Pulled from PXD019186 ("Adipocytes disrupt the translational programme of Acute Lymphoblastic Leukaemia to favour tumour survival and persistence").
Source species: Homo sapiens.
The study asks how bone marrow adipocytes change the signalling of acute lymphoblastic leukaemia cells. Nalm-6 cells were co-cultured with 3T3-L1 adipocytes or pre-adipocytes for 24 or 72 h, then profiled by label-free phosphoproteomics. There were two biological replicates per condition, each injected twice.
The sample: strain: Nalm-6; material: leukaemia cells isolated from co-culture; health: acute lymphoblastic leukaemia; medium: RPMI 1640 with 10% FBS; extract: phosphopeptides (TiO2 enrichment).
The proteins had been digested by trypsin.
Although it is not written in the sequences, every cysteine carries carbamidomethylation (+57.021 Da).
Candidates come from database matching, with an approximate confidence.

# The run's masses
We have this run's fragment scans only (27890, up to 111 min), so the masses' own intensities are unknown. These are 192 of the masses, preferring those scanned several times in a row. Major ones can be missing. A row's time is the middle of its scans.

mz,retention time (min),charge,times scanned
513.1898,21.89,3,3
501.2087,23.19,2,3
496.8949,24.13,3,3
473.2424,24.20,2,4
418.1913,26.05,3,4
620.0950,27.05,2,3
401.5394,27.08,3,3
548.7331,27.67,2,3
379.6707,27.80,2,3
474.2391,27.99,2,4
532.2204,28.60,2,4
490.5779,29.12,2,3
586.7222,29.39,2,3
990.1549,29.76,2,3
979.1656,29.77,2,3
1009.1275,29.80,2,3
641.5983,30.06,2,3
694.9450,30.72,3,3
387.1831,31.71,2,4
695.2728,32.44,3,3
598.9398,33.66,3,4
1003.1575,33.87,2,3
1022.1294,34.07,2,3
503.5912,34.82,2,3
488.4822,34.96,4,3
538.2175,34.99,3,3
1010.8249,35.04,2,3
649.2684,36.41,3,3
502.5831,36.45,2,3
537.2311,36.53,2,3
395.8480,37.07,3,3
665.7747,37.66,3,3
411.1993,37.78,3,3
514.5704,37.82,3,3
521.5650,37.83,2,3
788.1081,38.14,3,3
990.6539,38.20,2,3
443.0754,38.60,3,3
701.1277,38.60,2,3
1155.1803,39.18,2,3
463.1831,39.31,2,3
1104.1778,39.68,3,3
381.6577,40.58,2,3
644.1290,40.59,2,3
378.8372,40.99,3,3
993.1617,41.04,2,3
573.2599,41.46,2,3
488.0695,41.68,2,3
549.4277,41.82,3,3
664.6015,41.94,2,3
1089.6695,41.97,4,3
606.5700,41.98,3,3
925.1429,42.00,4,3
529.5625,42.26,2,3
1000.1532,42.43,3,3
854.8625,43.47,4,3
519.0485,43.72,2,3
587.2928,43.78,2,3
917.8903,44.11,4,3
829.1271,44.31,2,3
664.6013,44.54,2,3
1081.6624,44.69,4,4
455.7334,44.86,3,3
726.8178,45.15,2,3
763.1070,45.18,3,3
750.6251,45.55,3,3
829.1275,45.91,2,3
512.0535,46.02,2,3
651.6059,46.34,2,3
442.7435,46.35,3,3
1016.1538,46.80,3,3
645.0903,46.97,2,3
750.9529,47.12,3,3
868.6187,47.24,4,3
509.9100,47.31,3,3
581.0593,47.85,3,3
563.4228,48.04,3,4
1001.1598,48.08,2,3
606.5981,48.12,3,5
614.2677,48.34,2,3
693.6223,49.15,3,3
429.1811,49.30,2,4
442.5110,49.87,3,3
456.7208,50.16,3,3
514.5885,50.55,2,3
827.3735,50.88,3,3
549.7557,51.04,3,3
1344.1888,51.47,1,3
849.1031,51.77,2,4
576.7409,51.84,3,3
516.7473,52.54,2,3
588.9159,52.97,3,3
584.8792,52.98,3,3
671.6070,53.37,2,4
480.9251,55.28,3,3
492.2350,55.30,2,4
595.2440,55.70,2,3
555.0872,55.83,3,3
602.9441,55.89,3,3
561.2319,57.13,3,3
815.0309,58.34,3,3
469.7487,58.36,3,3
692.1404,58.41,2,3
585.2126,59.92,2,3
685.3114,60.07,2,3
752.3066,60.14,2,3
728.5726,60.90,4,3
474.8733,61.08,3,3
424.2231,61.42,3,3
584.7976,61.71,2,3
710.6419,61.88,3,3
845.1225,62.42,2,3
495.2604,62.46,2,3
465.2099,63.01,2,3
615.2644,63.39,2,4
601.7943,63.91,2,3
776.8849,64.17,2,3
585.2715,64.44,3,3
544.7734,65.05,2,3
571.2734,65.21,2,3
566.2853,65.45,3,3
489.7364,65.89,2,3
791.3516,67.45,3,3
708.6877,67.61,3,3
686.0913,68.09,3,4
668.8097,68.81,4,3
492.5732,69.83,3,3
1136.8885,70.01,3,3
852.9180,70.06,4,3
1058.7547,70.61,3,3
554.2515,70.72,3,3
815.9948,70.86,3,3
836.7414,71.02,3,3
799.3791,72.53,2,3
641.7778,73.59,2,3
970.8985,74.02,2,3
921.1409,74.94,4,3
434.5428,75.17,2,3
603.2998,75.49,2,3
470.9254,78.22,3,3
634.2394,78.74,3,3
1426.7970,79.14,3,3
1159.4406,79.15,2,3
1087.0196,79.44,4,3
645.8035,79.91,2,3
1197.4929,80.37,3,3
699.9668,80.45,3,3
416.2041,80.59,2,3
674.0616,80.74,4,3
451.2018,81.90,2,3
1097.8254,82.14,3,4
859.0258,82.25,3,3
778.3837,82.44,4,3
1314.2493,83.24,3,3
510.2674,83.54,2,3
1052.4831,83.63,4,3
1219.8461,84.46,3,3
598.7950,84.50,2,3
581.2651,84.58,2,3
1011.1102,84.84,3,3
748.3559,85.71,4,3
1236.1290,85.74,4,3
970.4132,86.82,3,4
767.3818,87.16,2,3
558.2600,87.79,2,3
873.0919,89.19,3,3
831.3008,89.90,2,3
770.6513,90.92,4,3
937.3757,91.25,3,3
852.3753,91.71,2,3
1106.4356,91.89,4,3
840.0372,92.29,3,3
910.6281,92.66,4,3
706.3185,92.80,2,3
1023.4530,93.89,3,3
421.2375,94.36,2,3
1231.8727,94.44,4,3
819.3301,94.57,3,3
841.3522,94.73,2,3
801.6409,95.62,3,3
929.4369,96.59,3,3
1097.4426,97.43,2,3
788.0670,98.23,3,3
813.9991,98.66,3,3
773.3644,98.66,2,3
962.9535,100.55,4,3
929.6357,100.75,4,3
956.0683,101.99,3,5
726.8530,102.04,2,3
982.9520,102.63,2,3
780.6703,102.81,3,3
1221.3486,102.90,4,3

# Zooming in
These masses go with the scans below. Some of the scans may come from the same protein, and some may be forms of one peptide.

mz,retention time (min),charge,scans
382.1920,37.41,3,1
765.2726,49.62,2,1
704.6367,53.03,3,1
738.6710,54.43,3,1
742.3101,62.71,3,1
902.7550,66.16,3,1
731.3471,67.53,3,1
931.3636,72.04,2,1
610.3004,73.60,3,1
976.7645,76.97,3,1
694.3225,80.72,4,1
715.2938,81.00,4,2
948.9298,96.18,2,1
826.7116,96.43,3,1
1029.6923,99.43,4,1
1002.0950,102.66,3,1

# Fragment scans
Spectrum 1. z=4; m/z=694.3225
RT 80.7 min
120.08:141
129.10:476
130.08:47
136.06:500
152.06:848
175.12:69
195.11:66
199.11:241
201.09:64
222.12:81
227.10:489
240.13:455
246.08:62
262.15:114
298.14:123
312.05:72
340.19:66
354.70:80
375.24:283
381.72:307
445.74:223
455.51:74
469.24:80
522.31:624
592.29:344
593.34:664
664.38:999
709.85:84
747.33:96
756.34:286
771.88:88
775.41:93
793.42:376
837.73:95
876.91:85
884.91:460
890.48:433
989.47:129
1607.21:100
Identified fragments: 175.12 is y(1) +R | 262.15 is y(2) +S | 375.24 is y(3) +L | 522.31 is y(4) +F | 593.34 is y(5) +A | 664.38 is y(6) +A | 793.42 is y(7) +E | 890.48 is y(8) +P | 445.74 is y(8)^2 | 709.85 is b(13)^2 | 775.41 is y(7)-H2O | 771.88 is y(15)-H3PO4^2 | 240.13 is b(2)-H2O | 199.11 is int. PE-CO | 201.09 is int. EA | 227.10 is int. PE | 298.14 is int. PEA | 340.19 is int. PEL | 120.08 is immonium F
Sequence: EKPELSEPSHLNGPS[+79.9663]SDPEAAFLSR [doubtful] / EKPELS[+79.9663]EPSHLNGPSSDPEAAFLSR [doubtful] / EKPELSEPSHLNGPSS[+79.9663]DPEAAFLSR [doubtful] / EKPELSEPS[+79.9663]HLNGPSSDPEAAFLSR [doubtful]

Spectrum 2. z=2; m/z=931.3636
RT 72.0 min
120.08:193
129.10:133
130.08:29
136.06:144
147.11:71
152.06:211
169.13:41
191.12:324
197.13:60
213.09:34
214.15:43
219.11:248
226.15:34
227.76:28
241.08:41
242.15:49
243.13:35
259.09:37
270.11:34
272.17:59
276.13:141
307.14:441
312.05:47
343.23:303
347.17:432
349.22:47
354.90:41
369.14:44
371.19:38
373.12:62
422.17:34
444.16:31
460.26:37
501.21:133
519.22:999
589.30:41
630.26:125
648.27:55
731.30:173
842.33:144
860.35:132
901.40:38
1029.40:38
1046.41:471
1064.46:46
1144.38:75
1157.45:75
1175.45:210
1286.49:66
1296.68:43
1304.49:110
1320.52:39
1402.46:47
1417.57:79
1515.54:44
Identified fragments: 147.11 is y(1) +K | 307.14 is y(2) +C | 422.17 is y(3) +D | 519.22 is y(4) +P | 648.27 is y(5) +E | 1144.38 is y(9) | 1402.46 is y(11) +EE | 1515.54 is y(12) +L | 219.11 is b(2) +AF | 347.17 is b(3) +Q | 460.26 is b(4) +L | 589.30 is b(5) +E | 129.10 is y(1)-H2O | 130.08 is y(1)-NH3 | 501.21 is y(4)-H2O | 630.26 is y(5)-H2O | 731.30 is y(6)-H3PO4 | 860.35 is y(7)-H3PO4 | 1046.41 is y(9)-H3PO4 | 1175.45 is y(10)-H3PO4 | 1304.49 is y(11)-H3PO4 | 1417.57 is y(12)-H3PO4 | 191.12 is a(2) | 213.09 is int. PD | 241.08 is int. EE-H2O | 259.09 is int. EE | 276.13 is int. FQ | 371.19 is int. QLE | 373.12 is int. PDC | 120.08 is immonium F
Sequence: AFQLEEGEET[+79.9663]EPDCK [confident]

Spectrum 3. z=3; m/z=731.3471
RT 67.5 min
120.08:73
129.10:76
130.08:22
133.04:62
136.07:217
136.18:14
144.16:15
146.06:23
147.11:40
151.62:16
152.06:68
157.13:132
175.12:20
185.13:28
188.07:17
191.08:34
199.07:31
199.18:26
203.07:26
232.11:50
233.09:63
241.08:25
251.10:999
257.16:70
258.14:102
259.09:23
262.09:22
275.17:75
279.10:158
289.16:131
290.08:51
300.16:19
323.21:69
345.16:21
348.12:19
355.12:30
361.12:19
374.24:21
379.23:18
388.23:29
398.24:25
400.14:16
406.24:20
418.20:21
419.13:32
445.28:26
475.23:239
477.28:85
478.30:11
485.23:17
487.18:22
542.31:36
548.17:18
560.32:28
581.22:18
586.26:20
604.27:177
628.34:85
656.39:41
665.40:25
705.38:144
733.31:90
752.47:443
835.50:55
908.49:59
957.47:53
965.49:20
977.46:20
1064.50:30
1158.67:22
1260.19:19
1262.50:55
Identified fragments: 147.11 is y(1) +K | 275.17 is y(2) +Q | 374.24 is y(3) +V | 445.28 is y(4) +A | 752.47 is y(7) +PPI | 628.34 is y(11)^2 | 705.38 is y(13)^2 +PG | 957.47 is y(18)^2 | 279.10 is b(2) +DY | 129.10 is y(1)-H2O | 130.08 is y(1)-NH3 | 257.16 is y(2)-H2O | 258.14 is y(2)-NH3 | 835.50 is y(8)-H3PO4 | 656.39 is y(13)-H3PO4^2 | 348.12 is b(3)-H2O | 251.10 is a(2) | 157.13 is int. IA-CO | 185.13 is int. IA | 203.07 is int. SD | 323.21 is int. PPK | 379.23 is int. PPIA | 477.28 is int. PGPPK | 478.30 is int. PPIAV | 136.07 is immonium Y
Sequence: DYSDSTNPGPPKT[+79.9663]PPIAVQK [fairly confident]

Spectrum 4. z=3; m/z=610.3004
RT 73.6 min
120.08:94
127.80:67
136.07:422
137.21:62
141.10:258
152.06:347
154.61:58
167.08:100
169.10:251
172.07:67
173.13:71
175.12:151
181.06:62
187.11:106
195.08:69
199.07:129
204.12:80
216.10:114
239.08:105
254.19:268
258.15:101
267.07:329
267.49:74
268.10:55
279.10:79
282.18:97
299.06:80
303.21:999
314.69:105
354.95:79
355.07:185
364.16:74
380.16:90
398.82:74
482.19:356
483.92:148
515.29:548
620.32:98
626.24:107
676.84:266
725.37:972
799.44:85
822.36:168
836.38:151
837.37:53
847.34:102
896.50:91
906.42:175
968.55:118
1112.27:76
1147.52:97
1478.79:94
Identified fragments: 175.12 is y(1) +R | 303.21 is y(2) +K | 515.29 is y(4) +PD | 258.15 is y(4)^2 | 314.69 is y(5)^2 +L | 968.55 is y(9) | 676.84 is y(13)^2 | 725.37 is y(14)^2 +P | 483.92 is y(14)^3 | 267.07 is b(2) +S[+79.9663]V | 380.16 is b(3) +L | 282.18 is b(3)-H3PO4 | 239.08 is a(2) | 482.19 is int. PPDGN[+0.9840]
Sequence: S[+79.9663]VLPPDGN[+0.9840]GSPVLPDKR [fairly confident]

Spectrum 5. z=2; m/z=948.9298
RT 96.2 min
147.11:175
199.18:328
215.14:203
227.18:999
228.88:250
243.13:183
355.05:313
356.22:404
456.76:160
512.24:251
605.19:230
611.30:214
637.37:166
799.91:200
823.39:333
Identified fragments: 147.11 is y(1) +K | 512.24 is y(4) +SDY | 611.30 is y(5) +V | 823.39 is y(7) +PD | 227.18 is b(2) +LL | 356.22 is b(3) +E | 199.18 is a(2) | 215.14 is int. LT | 243.13 is int. LE
Sequence: LLELTSSYS[+79.9663]PDVSDYK [tentative] / LLELTSS[+79.9663]YSPDVSDYK [doubtful] / LLELTS[+79.9663]SYSPDVSDYK [doubtful] / LLELT[+79.9663]SSYSPDVSDYK [doubtful]

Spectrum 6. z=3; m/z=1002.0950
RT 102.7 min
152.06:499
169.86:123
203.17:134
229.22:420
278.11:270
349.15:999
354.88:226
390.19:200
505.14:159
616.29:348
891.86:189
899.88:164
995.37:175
Identified fragments: 390.19 is y(3) +NEK | 616.29 is y(5) +PE | 995.37 is y(8) +PDS[+79.9663] | 278.11 is b(2) +YN | 349.15 is b(3) +A
Sequence: YNAVLGFGALTPTS[+79.9663]PQSSHPDS[+79.9663]PENEK as its M+1 isotope [doubtful] / YNAVLGFGALT[+79.9663]PTSPQSSHPDS[+79.9663]PENEK as its M+1 isotope [doubtful] / YNAVLGFGALTPTSPQSS[+79.9663]HPDS[+79.9663]PENEK as its M+1 isotope [doubtful] / YNAVLGFGALTPTSPQS[+79.9663]SHPDS[+79.9663]PENEK as its M+1 isotope [doubtful]

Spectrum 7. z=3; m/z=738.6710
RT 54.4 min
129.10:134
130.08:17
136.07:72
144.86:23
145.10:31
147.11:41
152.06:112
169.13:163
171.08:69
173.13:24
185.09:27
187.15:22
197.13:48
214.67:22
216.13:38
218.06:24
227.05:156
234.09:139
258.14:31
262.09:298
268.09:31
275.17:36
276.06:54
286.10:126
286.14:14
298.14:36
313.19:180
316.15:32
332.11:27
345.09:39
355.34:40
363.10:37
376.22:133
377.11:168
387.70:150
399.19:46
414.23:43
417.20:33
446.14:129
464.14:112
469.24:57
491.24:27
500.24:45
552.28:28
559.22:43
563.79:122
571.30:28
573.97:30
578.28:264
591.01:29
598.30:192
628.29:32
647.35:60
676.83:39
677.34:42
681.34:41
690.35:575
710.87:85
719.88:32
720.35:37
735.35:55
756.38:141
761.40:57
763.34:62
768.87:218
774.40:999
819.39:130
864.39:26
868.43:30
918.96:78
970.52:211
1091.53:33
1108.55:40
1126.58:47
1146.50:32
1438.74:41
Identified fragments: 147.11 is y(1) +K | 275.17 is y(2) +Q | 376.22 is y(3) +T | 491.24 is y(4) +D | 578.28 is y(5) +S | 677.34 is y(6) +V | 774.40 is y(7) +P | 387.70 is y(7)^2 | 970.52 is y(9) +PV | 676.83 is y(12)^2 +KSS[+79.9663] | 768.87 is y(14)^2 +PS | 819.39 is y(15)^2 +T | 262.09 is b(2) +TC | 377.11 is b(3) +D | 464.14 is b(4) +S | 129.10 is y(1)-H2O | 258.14 is y(2)-NH3 | 756.38 is y(7)-H2O | 1126.58 is y(11)-H3PO4 | 563.79 is y(11)-H3PO4^2 | 1438.74 is y(14)-H3PO4 | 719.88 is y(14)-H3PO4^2 | 446.14 is b(4)-H2O | 559.22 is b(5)-H2O | 1146.50 is b(11)-H3PO4 | 234.09 is a(2) | 169.13 is int. PV-CO | 185.09 is int. PS | 197.13 is int. PV | 216.13 is int. SK | 276.06 is int. CD | 286.14 is int. TPS | 298.14 is int. DSI-H2O | 313.19 is int. PSK | 316.15 is int. DSI | 345.09 is int. CDS-H2O | 363.10 is int. CDS | 399.19 is int. PVSD | 414.23 is int. TPSK | 417.20 is int. DSIT | 500.24 is int. PVSDT | 628.29 is int. PVSDTQ
Sequence: TCDSITPSKSS[+79.9663]PVPVSDTQK [leaning] / TCDSITPSKS[+79.9663]SPVPVSDTQK [doubtful]

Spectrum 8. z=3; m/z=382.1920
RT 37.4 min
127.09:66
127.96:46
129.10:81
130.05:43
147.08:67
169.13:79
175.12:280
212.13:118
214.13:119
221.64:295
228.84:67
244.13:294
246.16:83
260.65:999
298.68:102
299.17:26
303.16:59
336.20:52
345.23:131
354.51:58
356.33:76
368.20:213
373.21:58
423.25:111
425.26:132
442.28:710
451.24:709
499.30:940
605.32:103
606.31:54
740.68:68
Identified fragments: 175.12 is y(1) +R | 246.16 is y(2) +A | 345.23 is y(3) +V | 442.28 is y(4) +P | 221.64 is y(4)^2 | 499.30 is y(5) +G | 298.68 is y(6)^2 +P | 214.13 is b(2) +RG | 368.20 is b(4) +PG | 451.24 is b(5)-H3PO4 | 605.32 is b(7)-H3PO4 | 303.16 is b(7)-H3PO4^2
Sequence: RGPGT[+79.9663]PGPVAR [confident]

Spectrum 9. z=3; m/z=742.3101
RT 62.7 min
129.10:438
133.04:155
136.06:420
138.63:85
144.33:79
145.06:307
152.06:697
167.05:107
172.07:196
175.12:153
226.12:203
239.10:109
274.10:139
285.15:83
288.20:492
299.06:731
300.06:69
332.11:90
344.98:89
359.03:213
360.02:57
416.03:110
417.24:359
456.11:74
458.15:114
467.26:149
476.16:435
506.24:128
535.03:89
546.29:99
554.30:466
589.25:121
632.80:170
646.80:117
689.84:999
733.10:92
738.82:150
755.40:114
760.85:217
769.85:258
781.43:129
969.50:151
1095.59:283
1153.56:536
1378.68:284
Identified fragments: 175.12 is y(1) +R | 288.20 is y(2) +L | 417.24 is y(3) +E | 554.30 is y(4) +H | 781.43 is y(6) +NI | 969.50 is y(8) +ST | 738.82 is y(12)^2 | 145.06 is b(2) +SG | 274.10 is b(3) +E | 476.16 is b(5) +SD | 589.25 is b(6) +I | 1153.56 is y(10)-H3PO4 | 1378.68 is y(12)-H3PO4 | 689.84 is y(12)-H3PO4^2 | 769.85 is y(13)-H3PO4^2 | 458.15 is b(5)-H2O | 226.12 is int. PQ | 332.11 is int. ESD | 133.04 is immonium C(cam)
Sequence: SGESDICPQDS[+79.9663]STNIHELR [fairly confident]

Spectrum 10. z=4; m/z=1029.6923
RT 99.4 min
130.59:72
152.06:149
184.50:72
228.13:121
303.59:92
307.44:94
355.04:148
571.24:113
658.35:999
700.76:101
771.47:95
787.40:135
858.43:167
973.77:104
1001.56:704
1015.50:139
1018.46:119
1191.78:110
Identified fragments: 658.35 is y(6) | 787.40 is y(7) +E | 858.43 is y(8) +A | 1018.46 is y(9) +C | 228.13 is b(2) +NL | 571.24 is int. PSQEE
Sequence: NLS[+79.9663]PSQEEAGLEDGVSGEISDTELEQTDSCAEPLSEGR [doubtful] / NLSPS[+79.9663]QEEAGLEDGVSGEISDTELEQTDSCAEPLSEGR [doubtful] / NLSPSQEEAGLEDGVSGEISDTELEQTDS[+79.9663]CAEPLSEGR [doubtful] / NLSPSQEEAGLEDGVS[+79.9663]GEISDTELEQTDSCAEPLSEGR [doubtful]

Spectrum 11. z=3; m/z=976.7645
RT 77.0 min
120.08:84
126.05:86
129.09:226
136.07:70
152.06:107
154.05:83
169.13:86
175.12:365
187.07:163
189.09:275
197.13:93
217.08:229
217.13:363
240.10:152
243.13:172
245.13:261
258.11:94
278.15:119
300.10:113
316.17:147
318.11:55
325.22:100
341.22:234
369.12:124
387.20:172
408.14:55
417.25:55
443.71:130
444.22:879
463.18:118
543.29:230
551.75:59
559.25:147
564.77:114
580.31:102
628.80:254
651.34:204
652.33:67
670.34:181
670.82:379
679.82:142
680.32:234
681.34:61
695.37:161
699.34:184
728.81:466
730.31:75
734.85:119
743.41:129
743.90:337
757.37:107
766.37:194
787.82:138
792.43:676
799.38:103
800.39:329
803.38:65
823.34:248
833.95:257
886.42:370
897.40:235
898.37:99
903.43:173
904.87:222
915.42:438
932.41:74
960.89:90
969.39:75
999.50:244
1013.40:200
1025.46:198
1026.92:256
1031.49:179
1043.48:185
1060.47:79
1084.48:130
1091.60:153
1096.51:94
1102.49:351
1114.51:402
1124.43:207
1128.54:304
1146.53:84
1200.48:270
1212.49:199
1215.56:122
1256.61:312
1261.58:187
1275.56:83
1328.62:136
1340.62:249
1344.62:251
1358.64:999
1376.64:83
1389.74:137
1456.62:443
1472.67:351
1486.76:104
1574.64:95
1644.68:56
Identified fragments: 175.12 is y(1) +R | 387.20 is y(3) +PD | 444.22 is y(4) +G | 543.29 is y(5) +V | 898.37 is y(8) +TS[+79.9663]S | 1013.40 is y(9) +D | 1212.49 is y(11) +AQ | 1456.62 is y(13) +PF | 728.81 is y(13)^2 | 217.08 is b(2) +SE | 670.34 is b(6) | 799.38 is b(7) +E | 886.42 is b(8) +S | 443.71 is b(8)^2 | 1102.49 is b(10) +SE | 551.75 is b(10)^2 | 1215.56 is b(11) +L | 1344.62 is b(12) +E | 1472.67 is b(13) +Q | 699.34 is y(7)-H3PO4 | 800.39 is y(8)-H3PO4 | 915.42 is y(9)-H3PO4 | 1043.48 is y(10)-H3PO4 | 1124.43 is y(10)-NH3 | 1114.51 is y(11)-H3PO4 | 1261.58 is y(12)-H3PO4 | 1358.64 is y(13)-H3PO4 | 679.82 is y(13)-H3PO4^2 | 652.33 is b(6)-H2O | 1084.48 is b(10)-H2O | 189.09 is a(2) | 169.13 is int. PV-CO | 197.13 is int. PV | 217.13 is int. PF-CO | 240.10 is int. EQ-H2O | 243.13 is int. EL | 245.13 is int. PF | 258.11 is int. EQ | 316.17 is int. PFA | 325.22 is int. PVK | 559.25 is int. PFAQD | 120.08 is immonium F | 680.32 is y(13)-H3PO4^2 iso1
Sequence: SEPVKEESSELEQPFAQDTS[+79.9663]SVGPDR [tentative] / SEPVKEESSELEQPFAQDTSS[+79.9663]VGPDR [doubtful]

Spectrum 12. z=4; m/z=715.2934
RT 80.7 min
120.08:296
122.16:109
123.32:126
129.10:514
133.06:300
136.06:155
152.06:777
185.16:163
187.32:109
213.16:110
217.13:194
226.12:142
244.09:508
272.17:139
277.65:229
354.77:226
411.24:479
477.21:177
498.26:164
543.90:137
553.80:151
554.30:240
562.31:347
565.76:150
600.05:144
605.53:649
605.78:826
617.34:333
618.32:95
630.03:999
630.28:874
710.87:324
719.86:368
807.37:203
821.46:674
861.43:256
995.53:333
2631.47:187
Identified fragments: 554.30 is y(4) | 277.65 is y(4)^2 | 821.46 is y(7) +PGI | 411.24 is y(7)^2 | 995.53 is y(9) +SS | 498.26 is y(9)^2 | 562.31 is y(10)^2 +K | 719.86 is y(13)^2 +EAD | 244.09 is b(2) +DQ | 553.80 is y(10)-NH3^2 | 710.87 is y(13)-H2O^2 | 861.43 is y(16)-H3PO4^2 | 120.08 is immonium F
Sequence: DQPPFGDS[+79.9663]DDS[+79.9663]VEADKSSPGIHLER [fairly confident]

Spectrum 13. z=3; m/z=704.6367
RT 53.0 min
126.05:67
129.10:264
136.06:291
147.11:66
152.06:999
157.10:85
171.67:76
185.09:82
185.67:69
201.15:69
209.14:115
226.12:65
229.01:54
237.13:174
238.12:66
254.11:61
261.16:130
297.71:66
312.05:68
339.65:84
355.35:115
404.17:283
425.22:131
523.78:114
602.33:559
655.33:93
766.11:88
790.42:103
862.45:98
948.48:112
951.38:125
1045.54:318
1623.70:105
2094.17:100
Identified fragments: 147.11 is y(1) +K | 261.16 is y(2) +N | 602.33 is y(5) +PMI | 790.42 is y(7) +ST | 948.48 is y(9) +SA | 1045.54 is y(10) +P | 237.13 is b(2) +HV | 425.22 is b(4) +ST | 129.10 is y(1)-H2O | 209.14 is a(2)
Sequence: HVSTSSDEGS[+79.9663]PSASTPMINK [tentative] / HVSTS[+79.9663]SDEGSPSASTPMINK [doubtful] / HVSTSS[+79.9663]DEGSPSASTPMINK [doubtful]

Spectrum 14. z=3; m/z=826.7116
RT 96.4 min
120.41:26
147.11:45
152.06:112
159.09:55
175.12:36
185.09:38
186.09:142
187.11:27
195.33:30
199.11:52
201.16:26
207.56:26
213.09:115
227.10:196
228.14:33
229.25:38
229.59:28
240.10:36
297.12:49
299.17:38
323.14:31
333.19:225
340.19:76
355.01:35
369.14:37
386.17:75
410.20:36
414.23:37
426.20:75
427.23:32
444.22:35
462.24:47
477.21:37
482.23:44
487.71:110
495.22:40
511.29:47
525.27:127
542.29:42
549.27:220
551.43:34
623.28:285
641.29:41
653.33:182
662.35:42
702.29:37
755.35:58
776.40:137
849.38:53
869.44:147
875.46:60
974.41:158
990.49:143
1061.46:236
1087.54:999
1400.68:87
Identified fragments: 147.11 is y(1) +K | 333.19 is y(2) +W | 462.24 is y(3) +E | 549.27 is y(4) +S | 662.35 is y(5) +I | 776.40 is y(6) +N | 875.46 is y(7) +V | 990.49 is y(8) +D | 1087.54 is y(9) +P | 1400.68 is y(12) +GQQ | 386.17 is b(4)-H3PO4 | 641.29 is b(7)-H3PO4 | 185.09 is int. PS | 186.09 is int. GQ | 199.11 is int. PE-CO | 213.09 is int. PD | 227.10 is int. PE | 228.14 is int. NI | 299.17 is int. LGQ | 340.19 is int. PEL | 426.20 is int. PDVN | 482.23 is int. PSAPE | 525.27 is int. PELGQ | 653.33 is int. PELGQQ | 159.09 is immonium W
Sequence: QSST[+79.9663]PSAPELGQQPDVNISEWK [tentative] / QSSTPS[+79.9663]APELGQQPDVNISEWK [doubtful] / QSS[+79.9663]TPSAPELGQQPDVNISEWK [doubtful] / QS[+79.9663]STPSAPELGQQPDVNISEWK [doubtful]

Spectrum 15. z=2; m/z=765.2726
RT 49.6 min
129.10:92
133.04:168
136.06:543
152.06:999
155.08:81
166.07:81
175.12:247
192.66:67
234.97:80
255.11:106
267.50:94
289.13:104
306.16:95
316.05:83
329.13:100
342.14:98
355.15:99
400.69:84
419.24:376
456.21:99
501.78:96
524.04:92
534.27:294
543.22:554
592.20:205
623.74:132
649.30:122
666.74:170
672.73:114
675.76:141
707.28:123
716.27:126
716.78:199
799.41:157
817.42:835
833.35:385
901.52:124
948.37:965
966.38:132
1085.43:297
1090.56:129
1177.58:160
Identified fragments: 175.12 is y(1) +R | 306.16 is y(2) +M | 419.24 is y(3) +I | 534.27 is y(4) +D | 649.30 is y(5) +D | 592.20 is y(9)^2 | 289.13 is y(2)-NH3 | 833.35 is y(7)-H3PO4 | 948.37 is y(8)-H3PO4 | 1085.43 is y(9)-H3PO4 | 543.22 is y(9)-H3PO4^2 | 666.74 is y(11)-H3PO4^2 | 329.13 is b(3)-H2O | 716.27 is precursor-H3PO4^2 | 133.04 is immonium C(cam)
Sequence: VSCHDS[+79.9663]DDDIMR [confident]

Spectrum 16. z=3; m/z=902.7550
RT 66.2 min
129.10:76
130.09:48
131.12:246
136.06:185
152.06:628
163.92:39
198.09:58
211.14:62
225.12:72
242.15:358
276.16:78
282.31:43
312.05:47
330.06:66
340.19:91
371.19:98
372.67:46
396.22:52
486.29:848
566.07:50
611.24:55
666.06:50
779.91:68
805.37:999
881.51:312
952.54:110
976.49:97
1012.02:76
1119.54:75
Identified fragments: 276.16 is y(2) +EK | 486.29 is y(4) +PL | 881.51 is y(8) | 952.54 is y(9) +A | 242.15 is b(2) +LQ | 371.19 is b(3) +E | 129.10 is y(1)-H2O | 130.09 is y(1)-NH3 | 976.49 is y(19)-H3PO4^2 | 1119.54 is y(22)-H3PO4^2 | 225.12 is b(2)-NH3 | 211.14 is int. PL | 340.19 is int. PLE | 396.22 is int. PQAV
Sequence: LQESQAGS[+79.9663]DTDVEEGKAPQAVPLEK [tentative] / LQESQAGSDT[+79.9663]DVEEGKAPQAVPLEK [doubtful] / LQES[+79.9663]QAGSDTDVEEGKAPQAVPLEK [doubtful]

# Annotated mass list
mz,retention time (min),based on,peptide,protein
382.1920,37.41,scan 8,RGPGT[+79.9663]PGPVAR,ARL6IP6
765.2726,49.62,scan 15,VSCHDS[+79.9663]DDDIMR,NOL8
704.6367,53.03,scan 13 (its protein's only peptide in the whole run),HVSTSSDEGS[+79.9663]PSASTPMINK (site uncertain),LRRC8D (rests on one peptide)
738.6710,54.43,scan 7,TCDSITPSKSS[+79.9663]PVPVSDTQK (site uncertain),NOL8
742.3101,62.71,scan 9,SGESDICPQDS[+79.9663]STNIHELR,PNPLA2
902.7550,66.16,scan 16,LQESQAGS[+79.9663]DTDVEEGKAPQAVPLEK (site uncertain),MDC1
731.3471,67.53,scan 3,DYSDSTNPGPPKT[+79.9663]PPIAVQK,DNTT
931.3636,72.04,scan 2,AFQLEEGEET[+79.9663]EPDCK,COIL
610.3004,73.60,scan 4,S[+79.9663]VLPPDGN[+0.9840]GSPVLPDKR,ARL6IP6
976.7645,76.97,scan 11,SEPVKEESSELEQPFAQDTS[+79.9663]SVGPDR (site uncertain),SAFB (or a close relative)
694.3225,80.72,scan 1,EKPELSEPSHLNGPS[+79.9663]SDPEAAFLSR (site uncertain),WNK1
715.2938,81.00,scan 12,DQPPFGDS[+79.9663]DDS[+79.9663]VEADKSSPGIHLER,MDC1
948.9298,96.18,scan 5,LLELTSSYS[+79.9663]PDVSDYK (site uncertain),COIL
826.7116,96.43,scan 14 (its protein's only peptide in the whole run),QSST[+79.9663]PSAPELGQQPDVNISEWK (site uncertain),PHKB (rests on one peptide)
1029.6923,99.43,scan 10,NLS[+79.9663]PSQEEAGLEDGVSGEISDTELEQTDSCAEPLSEGR (only a guess),"PARN, if the peptide is right"
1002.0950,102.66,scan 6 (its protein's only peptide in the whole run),YNAVLGFGALTPTS[+79.9663]PQSSHPDS[+79.9663]PENEK as its M+1 isotope (only a guess),"PHF21A, if the peptide is right (rests on one peptide)"

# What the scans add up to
- Scans 2 and 5: 2 peptides of Coilin (COIL, P38432). These scans cover residues 113-127 and 481-496 of its 576 residues.
- Scans 4 and 8: 2 peptides of ADP-ribosylation factor-like protein 6-interacting protein 6 (ARL6IP6, Q8N6S5). These scans cover residues 15-25 and 71-87 of its 226 residues.
- Scans 7 and 15: 2 peptides of Nucleolar protein 8 (NOL8, Q76FK4). These scans cover residues 258-277 and 360-371 of its 1167 residues.
- Scans 12 and 16: 2 peptides of Mediator of DNA damage checkpoint protein 1 (MDC1, Q14676). These scans cover residues 369-393 and 488-512 of its 2089 residues.